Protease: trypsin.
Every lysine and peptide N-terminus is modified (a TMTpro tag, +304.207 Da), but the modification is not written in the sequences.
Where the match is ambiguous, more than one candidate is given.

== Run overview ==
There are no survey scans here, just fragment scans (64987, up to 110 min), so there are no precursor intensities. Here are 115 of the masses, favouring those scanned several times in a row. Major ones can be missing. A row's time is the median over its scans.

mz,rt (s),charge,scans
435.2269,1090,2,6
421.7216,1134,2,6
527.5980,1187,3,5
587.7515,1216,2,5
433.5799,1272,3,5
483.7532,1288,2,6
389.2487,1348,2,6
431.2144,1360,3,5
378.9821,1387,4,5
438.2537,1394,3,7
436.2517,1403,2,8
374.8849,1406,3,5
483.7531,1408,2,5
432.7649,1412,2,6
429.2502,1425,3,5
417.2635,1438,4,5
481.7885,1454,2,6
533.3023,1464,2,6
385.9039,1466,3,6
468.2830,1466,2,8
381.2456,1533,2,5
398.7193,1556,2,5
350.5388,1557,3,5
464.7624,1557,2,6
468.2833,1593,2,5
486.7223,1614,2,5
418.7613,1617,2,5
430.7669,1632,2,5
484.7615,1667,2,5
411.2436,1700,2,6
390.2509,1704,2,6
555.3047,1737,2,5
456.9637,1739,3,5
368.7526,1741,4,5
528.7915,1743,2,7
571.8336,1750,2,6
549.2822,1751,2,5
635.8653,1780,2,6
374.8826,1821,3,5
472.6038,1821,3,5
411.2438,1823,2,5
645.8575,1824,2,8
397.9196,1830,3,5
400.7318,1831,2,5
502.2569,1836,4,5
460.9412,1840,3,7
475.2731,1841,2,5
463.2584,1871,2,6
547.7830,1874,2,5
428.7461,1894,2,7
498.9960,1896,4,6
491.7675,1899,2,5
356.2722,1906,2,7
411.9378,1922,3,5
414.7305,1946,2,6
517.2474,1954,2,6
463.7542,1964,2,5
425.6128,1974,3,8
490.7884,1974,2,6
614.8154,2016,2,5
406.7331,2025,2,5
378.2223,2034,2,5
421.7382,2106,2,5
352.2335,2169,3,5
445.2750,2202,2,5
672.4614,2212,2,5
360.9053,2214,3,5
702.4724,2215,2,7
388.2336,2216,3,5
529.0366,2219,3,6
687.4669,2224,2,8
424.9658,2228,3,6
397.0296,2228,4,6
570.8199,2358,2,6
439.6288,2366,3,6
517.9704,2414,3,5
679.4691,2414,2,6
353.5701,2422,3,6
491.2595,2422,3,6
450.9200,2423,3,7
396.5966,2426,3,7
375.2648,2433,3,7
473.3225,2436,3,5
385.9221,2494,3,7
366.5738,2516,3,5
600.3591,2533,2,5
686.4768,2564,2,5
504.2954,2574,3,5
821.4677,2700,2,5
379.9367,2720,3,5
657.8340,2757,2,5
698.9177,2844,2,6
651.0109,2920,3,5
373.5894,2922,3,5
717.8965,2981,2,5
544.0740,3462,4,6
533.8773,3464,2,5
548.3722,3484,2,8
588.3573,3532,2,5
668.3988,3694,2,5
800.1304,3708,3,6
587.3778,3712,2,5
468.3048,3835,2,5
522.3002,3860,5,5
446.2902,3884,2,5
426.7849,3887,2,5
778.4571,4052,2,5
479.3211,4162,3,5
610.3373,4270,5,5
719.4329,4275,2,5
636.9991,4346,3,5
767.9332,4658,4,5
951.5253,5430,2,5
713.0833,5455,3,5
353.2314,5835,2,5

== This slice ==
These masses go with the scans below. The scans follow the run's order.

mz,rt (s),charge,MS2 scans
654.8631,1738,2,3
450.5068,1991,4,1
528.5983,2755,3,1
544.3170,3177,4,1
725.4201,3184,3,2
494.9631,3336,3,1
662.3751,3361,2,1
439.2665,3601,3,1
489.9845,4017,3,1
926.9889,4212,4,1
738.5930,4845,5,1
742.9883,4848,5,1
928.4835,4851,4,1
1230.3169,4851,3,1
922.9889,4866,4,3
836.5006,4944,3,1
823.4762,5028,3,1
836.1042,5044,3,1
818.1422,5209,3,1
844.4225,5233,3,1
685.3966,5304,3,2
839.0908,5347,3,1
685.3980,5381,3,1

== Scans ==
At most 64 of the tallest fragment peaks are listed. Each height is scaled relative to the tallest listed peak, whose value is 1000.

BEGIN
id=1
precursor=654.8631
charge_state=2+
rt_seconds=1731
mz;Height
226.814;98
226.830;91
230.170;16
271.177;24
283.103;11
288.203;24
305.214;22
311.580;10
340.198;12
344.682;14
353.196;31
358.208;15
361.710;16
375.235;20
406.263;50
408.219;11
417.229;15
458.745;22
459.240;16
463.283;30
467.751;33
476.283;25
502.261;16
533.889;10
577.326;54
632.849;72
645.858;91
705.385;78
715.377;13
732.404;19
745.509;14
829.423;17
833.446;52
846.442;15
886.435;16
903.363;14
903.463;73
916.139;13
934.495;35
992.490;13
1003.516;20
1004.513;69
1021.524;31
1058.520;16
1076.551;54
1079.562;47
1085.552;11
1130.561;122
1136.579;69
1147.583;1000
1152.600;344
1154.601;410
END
Suggested sequence: TGNQQTSLR
Confidence in the match: very strong, 99%
Explained peaks: 271.18 = y2-NH3 | 288.20 = y2 | 305.21 = intact tag | 358.21 = y3-NH3 | 375.24 = y3 | 406.26 = b1 | 463.28 = b2 | 476.28 = y4 | 577.33 = b3 | 645.86 = p-H2O²⁺ | 705.39 = b4 | 715.38 = y6-NH3 | 732.40 = y6 | 829.42 = y7-NH3 | 833.45 = b5 | 846.44 = y7 | 886.44 = y8-NH3 | 903.46 = y8 | 934.50 = b6 | 1003.52 = b7-H2O | 1021.52 = b7

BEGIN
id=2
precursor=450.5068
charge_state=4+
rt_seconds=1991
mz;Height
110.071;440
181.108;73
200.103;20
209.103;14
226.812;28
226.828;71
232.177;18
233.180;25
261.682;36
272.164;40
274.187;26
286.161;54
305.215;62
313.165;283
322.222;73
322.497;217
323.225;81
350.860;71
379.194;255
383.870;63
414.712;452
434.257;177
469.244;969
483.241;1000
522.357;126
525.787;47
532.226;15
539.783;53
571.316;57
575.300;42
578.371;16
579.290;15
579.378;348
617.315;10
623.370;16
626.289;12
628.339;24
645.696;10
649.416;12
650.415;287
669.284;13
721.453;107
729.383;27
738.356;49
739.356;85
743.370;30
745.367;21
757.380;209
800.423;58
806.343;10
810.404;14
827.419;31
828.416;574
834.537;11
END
Suggested sequence: EHGEAHIAAGAK
Confidence in the match: moderate, 65%
Runners-up: EHGEAHLAAGAK - very weak, 30%
The sequence fits with Ile and with Leu.
Explained peaks under the best match: 110.07 = imm H | 181.11 = internal AH-CO | 200.10 = internal AAG | 209.10 = internal AH | 261.68 = y2²⁺ | 286.16 = b2²⁺ | 305.22 = intact tag | 322.50 = b6³⁺ | 379.19 = b4²⁺ | 383.87 = b8³⁺ | 414.71 = b5²⁺ | 434.26 = b1 | 483.24 = b6²⁺ | 522.36 = y2 | 539.78 = b7²⁺ | 571.32 = b2 | 575.30 = b8²⁺ | 579.38 = y3 | 628.34 = b3 | 650.42 = y4 | 721.45 = y5 | 729.38 = a4 | 757.38 = b4 | 800.42 = a5 | 810.40 = b5-H2O | 828.42 = b5 | 834.54 = y6

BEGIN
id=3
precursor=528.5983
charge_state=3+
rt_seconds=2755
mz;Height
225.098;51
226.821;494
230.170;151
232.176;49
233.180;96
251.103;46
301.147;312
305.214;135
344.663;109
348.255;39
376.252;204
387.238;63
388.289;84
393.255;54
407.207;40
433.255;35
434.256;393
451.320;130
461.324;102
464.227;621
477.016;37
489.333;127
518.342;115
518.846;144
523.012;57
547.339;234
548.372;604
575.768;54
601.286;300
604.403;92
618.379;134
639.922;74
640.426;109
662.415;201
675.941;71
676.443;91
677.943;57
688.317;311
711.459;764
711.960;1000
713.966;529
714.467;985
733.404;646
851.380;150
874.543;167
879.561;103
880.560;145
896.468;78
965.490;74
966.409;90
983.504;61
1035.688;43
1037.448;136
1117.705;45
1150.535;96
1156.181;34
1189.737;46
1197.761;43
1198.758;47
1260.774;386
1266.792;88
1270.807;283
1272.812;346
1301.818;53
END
Suggested sequence: EIADYSHGMTR
Confidence in the match: very strong, 99%
Explained peaks: 301.15 = y5²⁺ | 305.21 = intact tag | 344.66 = y6²⁺ | 407.21 = y3 | 434.26 = b1 | 464.23 = y4 | 547.34 = b2 | 575.77 = y10²⁺ | 601.29 = y5 | 618.38 = b3 | 688.32 = y6 | 733.40 = b4 | 851.38 = y7 | 896.47 = b5 | 965.49 = b6-H2O | 966.41 = y8 | 983.50 = b6 | 1037.45 = y9 | 1150.54 = y10

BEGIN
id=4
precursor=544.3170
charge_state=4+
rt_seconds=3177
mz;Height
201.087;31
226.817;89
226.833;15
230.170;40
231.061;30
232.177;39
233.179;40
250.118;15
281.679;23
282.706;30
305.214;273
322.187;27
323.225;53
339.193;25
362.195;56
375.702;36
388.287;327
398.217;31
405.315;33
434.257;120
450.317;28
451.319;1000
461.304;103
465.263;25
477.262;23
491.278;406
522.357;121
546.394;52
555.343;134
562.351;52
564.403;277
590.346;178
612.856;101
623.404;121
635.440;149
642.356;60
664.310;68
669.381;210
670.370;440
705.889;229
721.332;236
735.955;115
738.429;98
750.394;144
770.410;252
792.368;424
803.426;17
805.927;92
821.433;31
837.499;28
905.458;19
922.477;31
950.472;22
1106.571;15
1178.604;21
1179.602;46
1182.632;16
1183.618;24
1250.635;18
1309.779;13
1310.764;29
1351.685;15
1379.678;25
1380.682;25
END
Suggested sequence: EGVSKDDAEALK
Confidence in the match: very strong, 99%
Explained peaks: 201.09 = internal AE | 231.06 = internal DD | 282.71 = y2²⁺ | 305.21 = intact tag | 434.26 = b1 | 451.32 = y1 | 491.28 = b2 | 546.39 = y2-H2O | 555.34 = b5²⁺ | 562.35 = a3 | 564.40 = y2 | 590.35 = b3 | 612.86 = b6²⁺ | 635.44 = y3 | 670.37 = b7²⁺ | 705.89 = b8²⁺ | 750.39 = internal SKDD | 770.41 = b9²⁺ | 805.93 = b10²⁺

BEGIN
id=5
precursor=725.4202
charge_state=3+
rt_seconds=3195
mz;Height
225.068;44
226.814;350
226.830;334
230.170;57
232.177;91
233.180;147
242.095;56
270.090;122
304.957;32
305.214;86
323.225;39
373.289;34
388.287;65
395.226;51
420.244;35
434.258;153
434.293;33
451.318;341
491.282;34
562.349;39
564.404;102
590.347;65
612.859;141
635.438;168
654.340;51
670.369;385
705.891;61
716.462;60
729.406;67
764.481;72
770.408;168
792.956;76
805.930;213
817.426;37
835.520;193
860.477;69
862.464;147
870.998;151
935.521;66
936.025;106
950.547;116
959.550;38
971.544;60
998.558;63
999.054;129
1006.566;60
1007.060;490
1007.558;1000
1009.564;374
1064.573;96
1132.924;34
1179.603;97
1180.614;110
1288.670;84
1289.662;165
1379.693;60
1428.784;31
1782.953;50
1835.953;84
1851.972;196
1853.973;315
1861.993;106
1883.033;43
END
Same neutral mass as scan 4, at another charge and at about the same time. Shared peaks include that scan's b6²⁺, b7²⁺, b8²⁺, b9²⁺, b10²⁺, y1, y2 and y3.
Suggested sequence: EGVSKDDAEALK
Confidence in the match: very strong, 99%
Explained peaks: 305.21 = intact tag | 434.26 = b1 | 434.29 = y1-NH3 | 451.32 = y1 | 491.28 = b2 | 562.35 = a3 | 564.40 = y2 | 590.35 = b3 | 612.86 = b6²⁺ | 635.44 = y3 | 670.37 = b7²⁺ | 705.89 = b8²⁺ | 764.48 = y4 | 770.41 = b9²⁺ | 792.96 = y9²⁺ | 805.93 = b10²⁺ | 835.52 = y5 | 862.46 = b11²⁺ | 871.00 = y11²⁺ | 950.55 = y6

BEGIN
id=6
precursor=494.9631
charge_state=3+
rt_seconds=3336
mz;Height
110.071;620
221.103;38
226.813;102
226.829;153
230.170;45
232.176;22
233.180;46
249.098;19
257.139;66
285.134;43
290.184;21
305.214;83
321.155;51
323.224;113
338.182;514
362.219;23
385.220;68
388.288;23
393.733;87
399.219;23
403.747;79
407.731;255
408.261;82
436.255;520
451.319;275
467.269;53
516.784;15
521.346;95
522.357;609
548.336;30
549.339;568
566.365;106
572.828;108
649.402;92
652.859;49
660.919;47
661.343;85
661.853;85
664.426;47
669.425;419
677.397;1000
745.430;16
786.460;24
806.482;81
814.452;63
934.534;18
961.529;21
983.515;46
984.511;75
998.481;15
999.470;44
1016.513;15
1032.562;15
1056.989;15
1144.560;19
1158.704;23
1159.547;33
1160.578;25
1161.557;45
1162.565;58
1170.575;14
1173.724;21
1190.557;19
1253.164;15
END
Suggested sequence: MIQHFAK
Confidence in the match: very strong, 99%
Explained peaks: 110.07 = imm H | 257.14 = internal HF-CO | 285.13 = internal HF | 305.21 = intact tag | 399.22 = b4-NH3²⁺ | 403.75 = y4²⁺ | 407.73 = b4²⁺ | 408.26 = a1 | 436.26 = b1 | 451.32 = y1 | 516.78 = b6²⁺ | 521.35 = a2 | 522.36 = y2 | 549.34 = b2 | 649.40 = a3 | 669.43 = y3 | 677.40 = b3 | 786.46 = a4 | 806.48 = y4 | 814.45 = b4 | 934.53 = y5 | 961.53 = b5 | 1032.56 = b6

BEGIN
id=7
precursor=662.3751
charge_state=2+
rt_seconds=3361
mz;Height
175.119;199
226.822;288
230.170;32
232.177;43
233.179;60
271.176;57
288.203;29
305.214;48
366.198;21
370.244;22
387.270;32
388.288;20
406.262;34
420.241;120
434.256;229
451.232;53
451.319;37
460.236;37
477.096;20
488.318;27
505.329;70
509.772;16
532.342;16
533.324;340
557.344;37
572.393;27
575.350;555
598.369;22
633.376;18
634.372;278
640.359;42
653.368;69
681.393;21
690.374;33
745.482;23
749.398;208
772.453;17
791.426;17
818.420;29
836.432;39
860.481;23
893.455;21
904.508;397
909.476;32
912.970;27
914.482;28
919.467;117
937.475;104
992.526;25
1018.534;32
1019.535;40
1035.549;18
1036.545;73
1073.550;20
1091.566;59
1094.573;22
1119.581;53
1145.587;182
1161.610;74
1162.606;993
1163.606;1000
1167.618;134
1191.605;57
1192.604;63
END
Suggested sequence: DLTDSTVLR
Confidence in the match: very strong, 99%
Explained peaks: 175.12 = y1 | 271.18 = y2-NH3 | 288.20 = y2 | 305.21 = intact tag | 370.24 = y3-NH3 | 387.27 = y3 | 420.24 = b1 | 488.32 = y4 | 505.33 = a2 | 533.32 = b2 | 557.34 = y5-H2O | 575.35 = y5 | 634.37 = b3 | 653.37 = p-H2O²⁺ | 690.37 = y6 | 749.40 = b4 | 791.43 = y7 | 818.42 = b5-H2O | 836.43 = b5 | 904.51 = y8 | 909.48 = a6 | 919.47 = b6-H2O | 937.48 = b6 | 1018.53 = b7-H2O | 1019.54 = b7-H2O isotope | 1036.55 = b7

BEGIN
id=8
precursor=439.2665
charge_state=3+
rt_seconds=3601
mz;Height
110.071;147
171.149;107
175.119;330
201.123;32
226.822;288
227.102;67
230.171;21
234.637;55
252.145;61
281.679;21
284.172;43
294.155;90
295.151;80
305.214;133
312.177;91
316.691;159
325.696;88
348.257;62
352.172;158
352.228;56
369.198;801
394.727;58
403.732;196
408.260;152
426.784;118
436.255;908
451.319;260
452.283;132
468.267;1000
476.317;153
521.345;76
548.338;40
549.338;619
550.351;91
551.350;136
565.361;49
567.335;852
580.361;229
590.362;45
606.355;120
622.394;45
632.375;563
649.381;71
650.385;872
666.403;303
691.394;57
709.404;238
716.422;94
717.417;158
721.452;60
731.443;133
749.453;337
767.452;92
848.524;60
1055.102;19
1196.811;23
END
Suggested sequence: MITVVVGHR
Confidence in the match: very strong, 99%
Explained peaks: 110.07 = imm H | 175.12 = y1 | 201.12 = internal TV | 234.64 = y4²⁺ | 284.17 = y5²⁺ | 294.16 = internal VGH | 295.15 = y2-NH3 | 305.21 = intact tag | 312.18 = y2 | 352.17 = y3-NH3 | 369.20 = y3 | 408.26 = a1 | 436.26 = b1 | 468.27 = y4 | 521.35 = a2 | 549.34 = b2 | 567.34 = y5 | 622.39 = a3 | 632.38 = b3-H2O | 649.38 = y6-NH3 | 650.39 = b3 | 666.40 = y6 | 731.44 = b4-H2O | 749.45 = b4 | 767.45 = y7 | 848.52 = b5

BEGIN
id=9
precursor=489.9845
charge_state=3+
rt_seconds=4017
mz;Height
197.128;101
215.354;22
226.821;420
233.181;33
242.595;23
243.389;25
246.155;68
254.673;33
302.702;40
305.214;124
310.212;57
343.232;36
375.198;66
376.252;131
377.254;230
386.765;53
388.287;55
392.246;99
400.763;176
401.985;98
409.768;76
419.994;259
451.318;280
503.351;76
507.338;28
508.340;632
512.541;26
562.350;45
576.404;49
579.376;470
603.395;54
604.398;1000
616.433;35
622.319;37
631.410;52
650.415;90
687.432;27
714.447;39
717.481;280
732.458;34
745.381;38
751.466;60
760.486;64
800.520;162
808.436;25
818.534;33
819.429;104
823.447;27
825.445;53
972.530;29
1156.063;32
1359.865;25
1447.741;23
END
Suggested sequence: SVLLTAAGK
Confidence in the match: very strong, 99%
Explained peaks: 254.67 = y2²⁺ | 305.21 = intact tag | 392.25 = b1 | 451.32 = y1 | 508.34 = y2 | 562.35 = y3-NH3 | 576.40 = a3 | 579.38 = y3 | 604.40 = b3 | 650.42 = y4 | 717.48 = b4 | 751.47 = y5 | 800.52 = b5-H2O | 818.53 = b5

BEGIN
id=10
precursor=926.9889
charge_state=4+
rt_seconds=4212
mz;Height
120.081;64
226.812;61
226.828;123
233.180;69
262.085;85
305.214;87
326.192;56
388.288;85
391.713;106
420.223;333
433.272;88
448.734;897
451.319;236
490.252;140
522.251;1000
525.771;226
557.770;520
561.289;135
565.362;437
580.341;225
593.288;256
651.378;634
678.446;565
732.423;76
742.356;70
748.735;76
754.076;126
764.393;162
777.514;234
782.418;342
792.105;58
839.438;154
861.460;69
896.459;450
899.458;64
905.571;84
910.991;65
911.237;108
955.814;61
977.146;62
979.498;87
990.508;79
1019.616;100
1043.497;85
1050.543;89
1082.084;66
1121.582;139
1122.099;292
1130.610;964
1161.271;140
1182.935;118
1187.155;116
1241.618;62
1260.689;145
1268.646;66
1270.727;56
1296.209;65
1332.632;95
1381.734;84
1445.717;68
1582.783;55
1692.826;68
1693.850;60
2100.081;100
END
Suggested sequence: GAFAMGGM(ox)AAFIPSKDEEHNNQVLNK
Confidence in the match: very strong, 99%
Explained peaks: 120.08 = imm F | 262.09 = internal GGM(ox) | 305.21 = intact tag | 433.27 = b2 | 451.32 = y1 | 565.36 = y2 | 580.34 = b3 | 651.38 = b4 | 678.45 = y3 | 732.42 = internal PSKD | 754.08 = y14³⁺ | 777.51 = y4 | 782.42 = b5 | 839.44 = b6 | 861.46 = internal PSKDE | 896.46 = b7 | 905.57 = y5 | 910.99 = p-CH4SO⁴⁺ | 911.24 = p-CH4SO⁴⁺ isotope | 979.50 = b8-CH4SO | 990.51 = internal PSKDEE | 1019.62 = y6 | 1043.50 = b8 | 1082.08 = y13²⁺ | 1122.10 = y14-NH3²⁺ | 1130.61 = y14²⁺ | 1187.16 = y15²⁺ | 1260.69 = y16²⁺ | 1268.65 = b11-CH4SO | 1270.73 = y8 | 1296.21 = y17²⁺ | 1332.63 = b11 | 1445.72 = b12

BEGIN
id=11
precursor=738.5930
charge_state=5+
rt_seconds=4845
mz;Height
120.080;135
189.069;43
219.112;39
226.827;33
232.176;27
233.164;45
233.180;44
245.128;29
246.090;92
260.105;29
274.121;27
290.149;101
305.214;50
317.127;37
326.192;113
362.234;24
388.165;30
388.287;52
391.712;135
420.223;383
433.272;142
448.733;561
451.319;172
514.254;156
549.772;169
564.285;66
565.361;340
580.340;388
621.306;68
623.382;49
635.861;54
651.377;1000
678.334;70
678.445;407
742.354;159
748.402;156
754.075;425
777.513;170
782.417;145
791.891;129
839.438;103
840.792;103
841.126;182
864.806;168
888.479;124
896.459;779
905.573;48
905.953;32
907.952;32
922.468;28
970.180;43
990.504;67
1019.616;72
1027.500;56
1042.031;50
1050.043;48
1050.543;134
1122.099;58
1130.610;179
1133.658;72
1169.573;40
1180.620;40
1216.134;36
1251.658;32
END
Against scan 10, the neutral mass is about 16.00 Da lighter. Shared peaks include scan 10's y1, y2, y3, y4, y5, y6, y14²⁺ and y14³⁺. Shifted by that mass: that scan's b8 to 1027.50.
Suggested sequence: GAFAMGGMAAFIPSKDEEHNNQVLNK
Confidence in the match: very strong, 99%
Explained peaks: 120.08 = imm F | 189.07 = internal MG | 219.11 = internal AF | 246.09 = internal MGG | 260.11 = internal AMG | 274.12 = internal MAA | 290.15 = internal AFA | 305.21 = intact tag | 317.13 = internal AMGG | 362.23 = b1 | 433.27 = b2 | 451.32 = y1 | 565.36 = y2 | 580.34 = b3 | 623.38 = a4 | 635.86 = y8²⁺ | 651.38 = b4 | 678.45 = y3 | 754.08 = y14³⁺ | 777.51 = y4 | 782.42 = b5 | 839.44 = b6 | 840.79 = y16³⁺ | 841.13 = y16³⁺ isotope | 896.46 = b7 | 905.57 = y5 | 990.50 = internal PSKDEE | 1019.62 = y6 | 1027.50 = b8 | 1122.10 = y14-NH3²⁺ | 1130.61 = y14²⁺ | 1133.66 = y7 | 1169.57 = b10

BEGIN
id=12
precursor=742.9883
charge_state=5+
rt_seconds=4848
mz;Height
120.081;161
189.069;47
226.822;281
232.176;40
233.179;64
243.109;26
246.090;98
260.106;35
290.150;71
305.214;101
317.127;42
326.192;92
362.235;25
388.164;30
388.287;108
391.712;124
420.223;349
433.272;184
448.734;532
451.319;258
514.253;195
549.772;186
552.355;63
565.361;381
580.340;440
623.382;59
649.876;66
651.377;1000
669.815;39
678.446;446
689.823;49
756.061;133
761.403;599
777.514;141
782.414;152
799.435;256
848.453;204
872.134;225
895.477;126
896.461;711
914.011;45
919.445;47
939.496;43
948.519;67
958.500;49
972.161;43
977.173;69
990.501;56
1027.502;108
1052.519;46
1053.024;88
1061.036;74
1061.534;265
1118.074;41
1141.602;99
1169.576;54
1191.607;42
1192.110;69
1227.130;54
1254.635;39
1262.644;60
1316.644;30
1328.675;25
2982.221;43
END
Compared with scan 11, the neutral mass is about 21.98 Da heavier. The peaks in common include that scan's b5, b7, b8, b10, y1, y2, y3 and y4. Shifted by that mass, divided by the ion's charge: that scan's y14²⁺ to 1141.60, y14³⁺ to 761.40.
Suggested sequence: GAFAMGGMAAFIPSKDEEHNNQVLNK + a sodium ion in place of a proton (+21.982 Da) (site open)
Confidence in the match: strong, 90%
Explained peaks: 120.08 = imm F | 189.07 = internal MG | 243.11 = internal NQ | 246.09 = internal MGG | 260.11 = internal AMG | 290.15 = internal AFA | 305.21 = intact tag | 317.13 = internal AMGG | 362.24 = b1 | 433.27 = b2 | 451.32 = y1 | 565.36 = y2 | 580.34 = b3 | 623.38 = a4 | 651.38 = b4 | 678.45 = y3 | 761.40 = y14³⁺ | 777.51 = y4 | 782.41 = b5 | 895.48 = y18³⁺ | 896.46 = b7 | 977.17 = y21³⁺ | 1027.50 = b8 | 1141.60 = y14²⁺ | 1169.58 = b10 | 1316.64 = b11

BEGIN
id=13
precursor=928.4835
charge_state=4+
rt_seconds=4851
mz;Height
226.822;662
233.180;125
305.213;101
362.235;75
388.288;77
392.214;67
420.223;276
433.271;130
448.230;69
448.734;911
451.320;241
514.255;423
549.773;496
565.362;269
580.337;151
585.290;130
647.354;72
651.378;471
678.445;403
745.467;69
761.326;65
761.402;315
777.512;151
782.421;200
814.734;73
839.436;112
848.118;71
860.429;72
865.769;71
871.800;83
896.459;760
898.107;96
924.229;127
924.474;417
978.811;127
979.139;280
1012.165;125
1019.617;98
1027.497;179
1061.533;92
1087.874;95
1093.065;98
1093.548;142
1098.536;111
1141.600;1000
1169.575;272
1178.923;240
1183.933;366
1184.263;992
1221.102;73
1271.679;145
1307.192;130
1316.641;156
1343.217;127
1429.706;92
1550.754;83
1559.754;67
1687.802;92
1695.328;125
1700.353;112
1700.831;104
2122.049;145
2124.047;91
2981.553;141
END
The same neutral mass as scan 12, at another charge and at about the same time. A modification may sit on another residue here, which would move the fragments between the two sites. Shared peaks include scan 12's b10, b11, y1, y2, y3, y4, y14²⁺ and y14³⁺.
Suggested sequence: GAFAMGGMAAFIPSKDEEHNNQVLNK with a sodium ion in place of a proton (+21.982 Da) (unlocalised)
Confidence in the match: strong, 90%
Explained peaks: 305.21 = intact tag | 362.24 = b1 | 433.27 = b2 | 451.32 = y1 | 565.36 = y2 | 580.34 = b3 | 651.38 = b4 | 678.45 = y3 | 761.40 = y14³⁺ | 777.51 = y4 | 782.42 = b5 | 839.44 = b6 | 848.12 = y16³⁺ | 871.80 = y17³⁺ | 896.46 = b7 | 898.11 = b20³⁺ | 924.23 = p-NH3⁴⁺ | 924.47 = p-NH3⁴⁺ isotope | 978.81 = b22³⁺ | 979.14 = b22³⁺ isotope | 1019.62 = y6 | 1027.50 = b8 | 1093.07 = y13²⁺ | 1093.55 = y24³⁺ | 1098.54 = b9 | 1141.60 = y14²⁺ | 1169.58 = b10 | 1221.10 = b18²⁺ | 1271.68 = y16²⁺ | 1307.19 = y17²⁺ | 1316.64 = b11 | 1429.71 = b12

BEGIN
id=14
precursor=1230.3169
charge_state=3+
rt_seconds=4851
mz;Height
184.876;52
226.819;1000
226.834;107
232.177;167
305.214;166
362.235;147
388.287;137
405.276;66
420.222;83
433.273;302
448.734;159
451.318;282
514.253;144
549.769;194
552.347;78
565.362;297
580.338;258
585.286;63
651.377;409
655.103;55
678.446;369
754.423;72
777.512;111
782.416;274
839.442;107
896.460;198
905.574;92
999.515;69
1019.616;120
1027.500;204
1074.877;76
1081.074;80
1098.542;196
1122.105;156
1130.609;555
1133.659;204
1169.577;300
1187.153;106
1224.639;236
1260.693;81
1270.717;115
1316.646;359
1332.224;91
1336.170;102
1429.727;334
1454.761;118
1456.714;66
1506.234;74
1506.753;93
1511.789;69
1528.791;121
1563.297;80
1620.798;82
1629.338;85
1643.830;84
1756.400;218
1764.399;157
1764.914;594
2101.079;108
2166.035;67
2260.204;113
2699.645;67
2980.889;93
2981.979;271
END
Same neutral mass as scan 11, in a different charge state and at about the same time. Recurring here: scan 11's y1, y2, y3, y4, y5, y6, y7 and y14²⁺.
Suggested sequence: GAFAMGGMAAFIPSKDEEHNNQVLNK
Confidence in the match: very strong, 99%
Explained peaks: 305.21 = intact tag | 362.24 = b1 | 405.28 = a2 | 433.27 = b2 | 451.32 = y1 | 552.35 = a3 | 565.36 = y2 | 580.34 = b3 | 651.38 = b4 | 678.45 = y3 | 754.42 = a5 | 777.51 = y4 | 782.42 = b5 | 839.44 = b6 | 896.46 = b7 | 905.57 = y5 | 1019.62 = y6 | 1027.50 = b8 | 1081.07 = b16²⁺ | 1098.54 = b9 | 1122.11 = y14-NH3²⁺ | 1130.61 = y14²⁺ | 1133.66 = y7 | 1169.58 = b10 | 1187.15 = y15²⁺ | 1224.64 = p-NH3³⁺ | 1260.69 = y16²⁺ | 1270.72 = y8 | 1316.65 = b11 | 1429.73 = b12 | 1456.71 = b22²⁺ | 1528.79 = y10 | 1643.83 = y11 | 2260.20 = y14

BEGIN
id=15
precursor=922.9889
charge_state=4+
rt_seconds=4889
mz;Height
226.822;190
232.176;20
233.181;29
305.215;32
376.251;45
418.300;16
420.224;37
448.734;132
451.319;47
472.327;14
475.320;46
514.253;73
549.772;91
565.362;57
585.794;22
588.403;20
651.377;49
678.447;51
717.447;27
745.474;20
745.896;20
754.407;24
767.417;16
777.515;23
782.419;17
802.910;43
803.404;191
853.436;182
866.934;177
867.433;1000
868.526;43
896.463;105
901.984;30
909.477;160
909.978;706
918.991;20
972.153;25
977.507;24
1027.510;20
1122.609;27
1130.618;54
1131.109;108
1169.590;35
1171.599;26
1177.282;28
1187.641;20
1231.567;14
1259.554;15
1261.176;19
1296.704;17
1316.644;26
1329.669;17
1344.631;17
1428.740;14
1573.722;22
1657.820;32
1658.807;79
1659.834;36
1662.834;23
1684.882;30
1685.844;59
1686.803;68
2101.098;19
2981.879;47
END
The same neutral mass as scan 11, in a different charge state. Recurring here: scan 11's b5, b7, b8, y1, y2, y3, y4 and y14²⁺.
Suggested sequence: GAFAMGGMAAFIPSKDEEHNNQVLNK
Confidence in the match: strong, 90%
Explained peaks: 305.22 = intact tag | 451.32 = y1 | 565.36 = y2 | 651.38 = b4 | 678.45 = y3 | 777.52 = y4 | 782.42 = b5 | 896.46 = b7 | 1027.51 = b8 | 1130.62 = y14²⁺ | 1316.64 = b11

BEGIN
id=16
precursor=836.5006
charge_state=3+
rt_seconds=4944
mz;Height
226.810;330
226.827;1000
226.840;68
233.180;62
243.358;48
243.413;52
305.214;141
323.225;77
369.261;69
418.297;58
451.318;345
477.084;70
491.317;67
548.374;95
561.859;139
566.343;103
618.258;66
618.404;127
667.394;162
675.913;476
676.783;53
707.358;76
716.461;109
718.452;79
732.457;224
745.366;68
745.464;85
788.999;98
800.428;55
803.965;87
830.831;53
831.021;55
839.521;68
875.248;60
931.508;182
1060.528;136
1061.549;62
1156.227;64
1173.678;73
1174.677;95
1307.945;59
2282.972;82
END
Suggested sequence: KVSQALDILTYTN(deam)K
Confidence in the match: very strong, 99%
Explained peaks: 305.21 = intact tag | 369.26 = b1²⁺ | 451.32 = y1 | 561.86 = b5²⁺ | 566.34 = y2 | 618.40 = b6²⁺ | 667.39 = y3 | 675.91 = b7²⁺ | 732.46 = b8²⁺ | 789.00 = b9²⁺ | 830.83 = p-NH3³⁺ | 839.52 = b10²⁺ | 931.51 = y5

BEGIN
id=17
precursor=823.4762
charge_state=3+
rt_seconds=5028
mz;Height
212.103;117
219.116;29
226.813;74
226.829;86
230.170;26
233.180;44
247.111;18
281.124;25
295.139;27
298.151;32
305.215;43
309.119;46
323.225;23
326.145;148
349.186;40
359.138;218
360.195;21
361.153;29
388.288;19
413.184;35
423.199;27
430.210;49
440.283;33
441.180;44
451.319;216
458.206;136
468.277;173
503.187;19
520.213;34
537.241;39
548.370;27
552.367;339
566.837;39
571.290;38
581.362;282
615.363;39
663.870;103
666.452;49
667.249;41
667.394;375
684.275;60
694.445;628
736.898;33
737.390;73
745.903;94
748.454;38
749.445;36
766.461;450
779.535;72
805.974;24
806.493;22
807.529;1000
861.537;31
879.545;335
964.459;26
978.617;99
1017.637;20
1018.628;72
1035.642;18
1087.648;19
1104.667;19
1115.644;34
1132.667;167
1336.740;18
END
Suggested sequence: YLLLPNNPNM(ox)VIVDTK
Confidence in the match: very strong, 99%
Explained peaks: 212.10 = internal PN | 219.12 = internal M(ox)V-CO | 247.11 = internal M(ox)V | 305.22 = intact tag | 326.15 = internal PNN | 359.14 = internal PNM(ox) | 360.20 = internal M(ox)VI | 361.15 = internal NM(ox)V | 423.20 = internal PNNP | 451.32 = y1 | 458.21 = internal PNM(ox)V | 468.28 = b1 | 537.24 = internal PNNPN | 552.37 = y2 | 571.29 = internal PNM(ox)VI | 581.36 = b2 | 666.45 = a3 | 667.39 = y3 | 684.28 = internal PNNPNM(ox) | 694.45 = b3 | 748.45 = y4-H2O | 766.46 = y4 | 779.54 = a4 | 807.53 = b4 | 861.54 = y5-H2O | 879.55 = y5 | 978.62 = y6 | 1018.63 = b6 | 1104.67 = a7 | 1115.64 = b7-NH3 | 1132.67 = b7 | 1336.74 = y9

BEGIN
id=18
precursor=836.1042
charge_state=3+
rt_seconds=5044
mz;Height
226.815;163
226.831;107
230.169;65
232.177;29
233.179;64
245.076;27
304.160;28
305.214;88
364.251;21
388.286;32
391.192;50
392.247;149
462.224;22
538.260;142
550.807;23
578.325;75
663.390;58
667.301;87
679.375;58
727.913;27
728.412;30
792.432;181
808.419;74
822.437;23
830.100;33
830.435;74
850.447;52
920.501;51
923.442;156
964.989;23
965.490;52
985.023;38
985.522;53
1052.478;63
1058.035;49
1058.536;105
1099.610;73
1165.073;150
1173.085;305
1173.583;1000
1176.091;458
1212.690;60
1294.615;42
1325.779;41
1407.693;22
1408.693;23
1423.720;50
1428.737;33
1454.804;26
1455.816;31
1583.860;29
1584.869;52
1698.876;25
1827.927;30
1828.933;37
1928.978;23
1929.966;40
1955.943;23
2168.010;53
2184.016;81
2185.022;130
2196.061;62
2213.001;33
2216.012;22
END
Suggested sequence: SWTEDEELLKEFSER
Confidence in the match: very strong, 99%
Explained peaks: 304.16 = y2 | 305.21 = intact tag | 364.25 = a1 | 391.19 = y3 | 392.25 = b1 | 538.26 = y4 | 578.33 = b2 | 663.39 = y8²⁺ | 667.30 = y5 | 679.38 = b3 | 727.91 = y9²⁺ | 728.41 = y9²⁺ isotope | 792.43 = y10²⁺ | 808.42 = b4 | 830.10 = p-H2O³⁺ | 830.44 = p-NH3³⁺ | 920.50 = b10²⁺ | 923.44 = b5 | 964.99 = y13²⁺ | 965.49 = y13²⁺ isotope | 985.02 = b11²⁺ | 985.52 = b11²⁺ isotope | 1052.48 = b6 | 1058.04 = y14²⁺ | 1058.54 = y14²⁺ isotope | 1099.61 = y6 | 1212.69 = y7 | 1294.62 = b8 | 1325.78 = y8 | 1407.69 = b9 | 1408.69 = b9 isotope | 1454.80 = y9 | 1455.82 = y9 isotope | 1583.86 = y10 | 1584.87 = y10 isotope | 1698.88 = y11 | 1827.93 = y12 | 1828.93 = y12 isotope | 1928.98 = y13 | 1929.97 = y13 isotope

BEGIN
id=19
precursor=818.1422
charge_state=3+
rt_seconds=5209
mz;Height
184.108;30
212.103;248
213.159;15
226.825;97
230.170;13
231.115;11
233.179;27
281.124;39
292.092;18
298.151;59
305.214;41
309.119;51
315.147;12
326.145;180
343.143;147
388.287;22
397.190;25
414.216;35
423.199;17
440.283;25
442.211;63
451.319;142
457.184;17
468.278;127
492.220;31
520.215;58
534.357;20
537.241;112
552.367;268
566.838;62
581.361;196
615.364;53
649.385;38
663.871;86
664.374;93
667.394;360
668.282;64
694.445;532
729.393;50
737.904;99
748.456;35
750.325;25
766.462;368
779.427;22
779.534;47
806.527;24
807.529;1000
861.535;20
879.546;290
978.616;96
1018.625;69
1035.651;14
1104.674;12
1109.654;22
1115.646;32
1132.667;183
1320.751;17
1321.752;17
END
Relative to scan 17, the neutral mass is about 16.00 Da lighter. Recurring here: that scan's b6, b7, y1, y2, y3, y4, y5 and y6. Shifted by that mass: that scan's y9 to 1320.75.
Suggested sequence: YLLLPNNPNMVIVDTK
Confidence in the match: very strong, 99%
Explained peaks: 184.11 = internal PN-CO | 212.10 = internal PN | 213.16 = internal VI | 231.12 = internal MV | 305.21 = intact tag | 326.15 = internal PNN | 343.14 = internal PNM | 423.20 = internal PNNP | 442.21 = internal PNMV | 451.32 = y1 | 457.18 = internal NPNM | 468.28 = b1 | 534.36 = y2-H2O | 537.24 = internal PNNPN | 552.37 = y2 | 581.36 = b2 | 649.39 = y3-H2O | 667.39 = y3 | 668.28 = internal PNNPNM | 694.45 = b3 | 748.46 = y4-H2O | 766.46 = y4 | 779.53 = a4 | 807.53 = b4 | 861.54 = y5-H2O | 879.55 = y5 | 978.62 = y6 | 1018.63 = b6 | 1104.67 = a7 | 1109.65 = y7 | 1115.65 = b7-NH3 | 1132.67 = b7 | 1320.75 = y9 | 1321.75 = y9 isotope

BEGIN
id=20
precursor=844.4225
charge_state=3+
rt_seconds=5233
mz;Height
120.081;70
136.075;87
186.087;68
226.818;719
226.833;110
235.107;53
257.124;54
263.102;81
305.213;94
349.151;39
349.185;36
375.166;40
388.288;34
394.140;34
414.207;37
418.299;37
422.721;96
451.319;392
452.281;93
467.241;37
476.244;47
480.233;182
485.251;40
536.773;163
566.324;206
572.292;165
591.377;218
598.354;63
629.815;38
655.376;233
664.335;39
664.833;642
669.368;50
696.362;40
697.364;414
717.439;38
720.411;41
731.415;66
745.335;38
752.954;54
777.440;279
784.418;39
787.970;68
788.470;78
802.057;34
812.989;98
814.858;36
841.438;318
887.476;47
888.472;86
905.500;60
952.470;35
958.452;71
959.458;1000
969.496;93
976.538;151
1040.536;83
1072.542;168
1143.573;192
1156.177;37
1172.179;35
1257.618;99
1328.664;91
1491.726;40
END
Suggested sequence: FNMFDLANAYAQGEGM(ox)K
Confidence in the match: very strong, 99%
Explained peaks: 120.08 = imm F | 136.08 = imm Y | 186.09 = internal AN | 235.11 = internal AY | 257.12 = internal ANA | 263.10 = internal FD | 305.21 = intact tag | 349.15 = internal NAY | 394.14 = internal MFD | 451.32 = y1 | 452.28 = b1 | 476.24 = y6-H2O²⁺ | 485.25 = y6²⁺ | 566.32 = b2 | 591.38 = y3-CH4SO | 598.35 = y2 | 655.38 = y3 | 669.37 = a3 | 697.36 = b3 | 777.44 = y5-CH4SO | 784.42 = y4 | 841.44 = y5 | 905.50 = y6-CH4SO | 952.47 = y6-NH3 | 959.46 = b5 | 969.50 = y6 | 976.54 = y7-CH4SO | 1040.54 = y7 | 1072.54 = b6 | 1143.57 = b7 | 1257.62 = b8 | 1328.66 = b9 | 1491.73 = b10

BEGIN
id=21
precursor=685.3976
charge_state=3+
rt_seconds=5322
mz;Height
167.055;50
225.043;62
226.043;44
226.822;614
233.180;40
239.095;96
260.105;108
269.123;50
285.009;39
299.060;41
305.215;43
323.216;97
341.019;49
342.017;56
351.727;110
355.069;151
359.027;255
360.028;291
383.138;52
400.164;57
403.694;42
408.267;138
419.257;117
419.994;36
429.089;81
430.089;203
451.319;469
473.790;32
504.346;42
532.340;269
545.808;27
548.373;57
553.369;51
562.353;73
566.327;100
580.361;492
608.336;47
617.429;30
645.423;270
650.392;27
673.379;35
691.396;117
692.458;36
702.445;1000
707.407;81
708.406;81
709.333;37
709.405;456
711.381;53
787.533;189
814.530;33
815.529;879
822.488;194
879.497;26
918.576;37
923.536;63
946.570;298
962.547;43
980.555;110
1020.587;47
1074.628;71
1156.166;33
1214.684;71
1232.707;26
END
Suggested sequence: NLLGLMQGTLQ(deam)EK
Confidence in the match: very strong, 99%
Explained peaks: 260.11 = internal MQ | 305.22 = intact tag | 419.26 = b1 | 451.32 = y1 | 504.35 = a2 | 532.34 = b2 | 545.81 = y7-H2O²⁺ | 562.35 = y2-H2O | 580.36 = y2 | 617.43 = a3 | 645.42 = b3 | 691.40 = y3-H2O | 702.45 = b4 | 709.41 = y3 | 787.53 = a5 | 815.53 = b5 | 822.49 = y4 | 918.58 = a6 | 923.54 = y5 | 946.57 = b6 | 962.55 = y6-H2O | 980.56 = y6 | 1074.63 = b7 | 1214.68 = b9-H2O | 1232.71 = b9

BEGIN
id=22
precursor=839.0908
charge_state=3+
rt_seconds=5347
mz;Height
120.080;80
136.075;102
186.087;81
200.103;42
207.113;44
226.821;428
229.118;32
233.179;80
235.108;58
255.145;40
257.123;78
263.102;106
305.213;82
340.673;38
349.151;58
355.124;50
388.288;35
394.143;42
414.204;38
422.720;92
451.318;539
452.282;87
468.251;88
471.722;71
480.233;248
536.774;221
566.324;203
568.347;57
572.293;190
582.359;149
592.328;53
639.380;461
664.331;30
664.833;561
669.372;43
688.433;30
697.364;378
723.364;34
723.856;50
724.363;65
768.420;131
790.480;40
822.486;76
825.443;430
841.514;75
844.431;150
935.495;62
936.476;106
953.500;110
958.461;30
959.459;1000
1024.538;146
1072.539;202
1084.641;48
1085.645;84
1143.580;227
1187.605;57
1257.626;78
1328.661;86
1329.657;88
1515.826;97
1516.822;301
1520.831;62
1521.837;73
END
Against scan 20, this peptide measures about 16.00 Da lighter. The peaks in common include scan 20's b2, b3, b5, b6, b7, b8, b9 and y1. Moved by the same mass: scan 20's y2 to 582.36, y3 to 639.38, y4 to 768.42, y5 to 825.44, y6 to 953.50.
Suggested sequence: FNMFDLANAYAQGEGMK
Confidence in the match: very strong, 99%
Explained peaks: 120.08 = imm F | 136.08 = imm Y | 186.09 = internal AN | 200.10 = internal AQ | 207.11 = internal AY-CO | 229.12 = internal DL | 235.11 = internal AY | 257.12 = internal ANA | 263.10 = internal FD | 305.21 = intact tag | 349.15 = internal NAY | 394.14 = internal MFD | 451.32 = y1 | 452.28 = b1 | 468.25 = y6-H2O²⁺ | 566.32 = b2 | 582.36 = y2 | 639.38 = y3 | 669.37 = a3 | 697.36 = b3 | 768.42 = y4 | 825.44 = y5 | 844.43 = b4 | 935.50 = y6-H2O | 936.48 = y6-NH3 | 953.50 = y6 | 959.46 = b5 | 1024.54 = y7 | 1072.54 = b6 | 1143.58 = b7 | 1187.61 = y8 | 1257.63 = b8 | 1328.66 = b9 | 1329.66 = b9 isotope

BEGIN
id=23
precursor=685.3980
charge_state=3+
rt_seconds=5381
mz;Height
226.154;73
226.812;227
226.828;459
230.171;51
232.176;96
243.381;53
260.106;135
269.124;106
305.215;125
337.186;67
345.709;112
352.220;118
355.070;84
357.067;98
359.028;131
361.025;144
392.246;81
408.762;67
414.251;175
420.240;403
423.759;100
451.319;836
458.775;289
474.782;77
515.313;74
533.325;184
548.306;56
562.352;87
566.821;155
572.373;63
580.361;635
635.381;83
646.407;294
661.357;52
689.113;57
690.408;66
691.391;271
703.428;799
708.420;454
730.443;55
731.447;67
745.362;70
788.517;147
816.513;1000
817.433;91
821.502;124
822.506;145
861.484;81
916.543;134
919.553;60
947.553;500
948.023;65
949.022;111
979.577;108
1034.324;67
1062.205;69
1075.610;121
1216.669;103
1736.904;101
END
Suggested sequence: N(deam)LLGLMQGTLQEK
Confidence in the match: very strong, 99%
Explained peaks: 260.11 = internal MQ | 305.22 = intact tag | 345.71 = y3-H2O²⁺ | 392.25 = a1 | 420.24 = b1 | 451.32 = y1 | 515.31 = b2-H2O | 533.33 = b2 | 562.35 = y2-H2O | 580.36 = y2 | 646.41 = b3 | 690.41 = y3-H2O | 691.39 = y3-NH3 | 703.43 = b4 | 708.42 = y3 | 788.52 = a5 | 816.51 = b5 | 821.50 = y4 | 919.55 = a6 | 947.55 = b6 | 979.58 = y6 | 1075.61 = b7

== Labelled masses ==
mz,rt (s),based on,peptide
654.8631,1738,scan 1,TGNQQTSLR
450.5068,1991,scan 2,EHGEAHIAAGAK (I or L uncertain)
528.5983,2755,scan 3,EIADYSHGMTR
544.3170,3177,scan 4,EGVSKDDAEALK
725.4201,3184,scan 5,EGVSKDDAEALK
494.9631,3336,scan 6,MIQHFAK
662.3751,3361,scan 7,DLTDSTVLR
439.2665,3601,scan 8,MITVVVGHR
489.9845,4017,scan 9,SVLLTAAGK
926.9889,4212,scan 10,GAFAMGGM(ox)AAFIPSKDEEHNNQVLNK
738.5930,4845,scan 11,GAFAMGGMAAFIPSKDEEHNNQVLNK
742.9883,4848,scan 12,GAFAMGGMAAFIPSKDEEHNNQVLNK + a sodium ion in place of a proton (+21.982 Da) (site open)
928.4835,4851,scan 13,GAFAMGGMAAFIPSKDEEHNNQVLNK + a sodium ion in place of a proton (+21.982 Da) (site open)
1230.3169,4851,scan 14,GAFAMGGMAAFIPSKDEEHNNQVLNK
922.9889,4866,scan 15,GAFAMGGMAAFIPSKDEEHNNQVLNK
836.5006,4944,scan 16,KVSQALDILTYTN(deam)K
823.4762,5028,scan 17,YLLLPNNPNM(ox)VIVDTK
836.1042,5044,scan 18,SWTEDEELLKEFSER
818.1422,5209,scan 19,YLLLPNNPNMVIVDTK
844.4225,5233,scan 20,FNMFDLANAYAQGEGM(ox)K
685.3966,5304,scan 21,NLLGLMQGTLQ(deam)EK
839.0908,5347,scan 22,FNMFDLANAYAQGEGMK
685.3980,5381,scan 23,N(deam)LLGLMQGTLQEK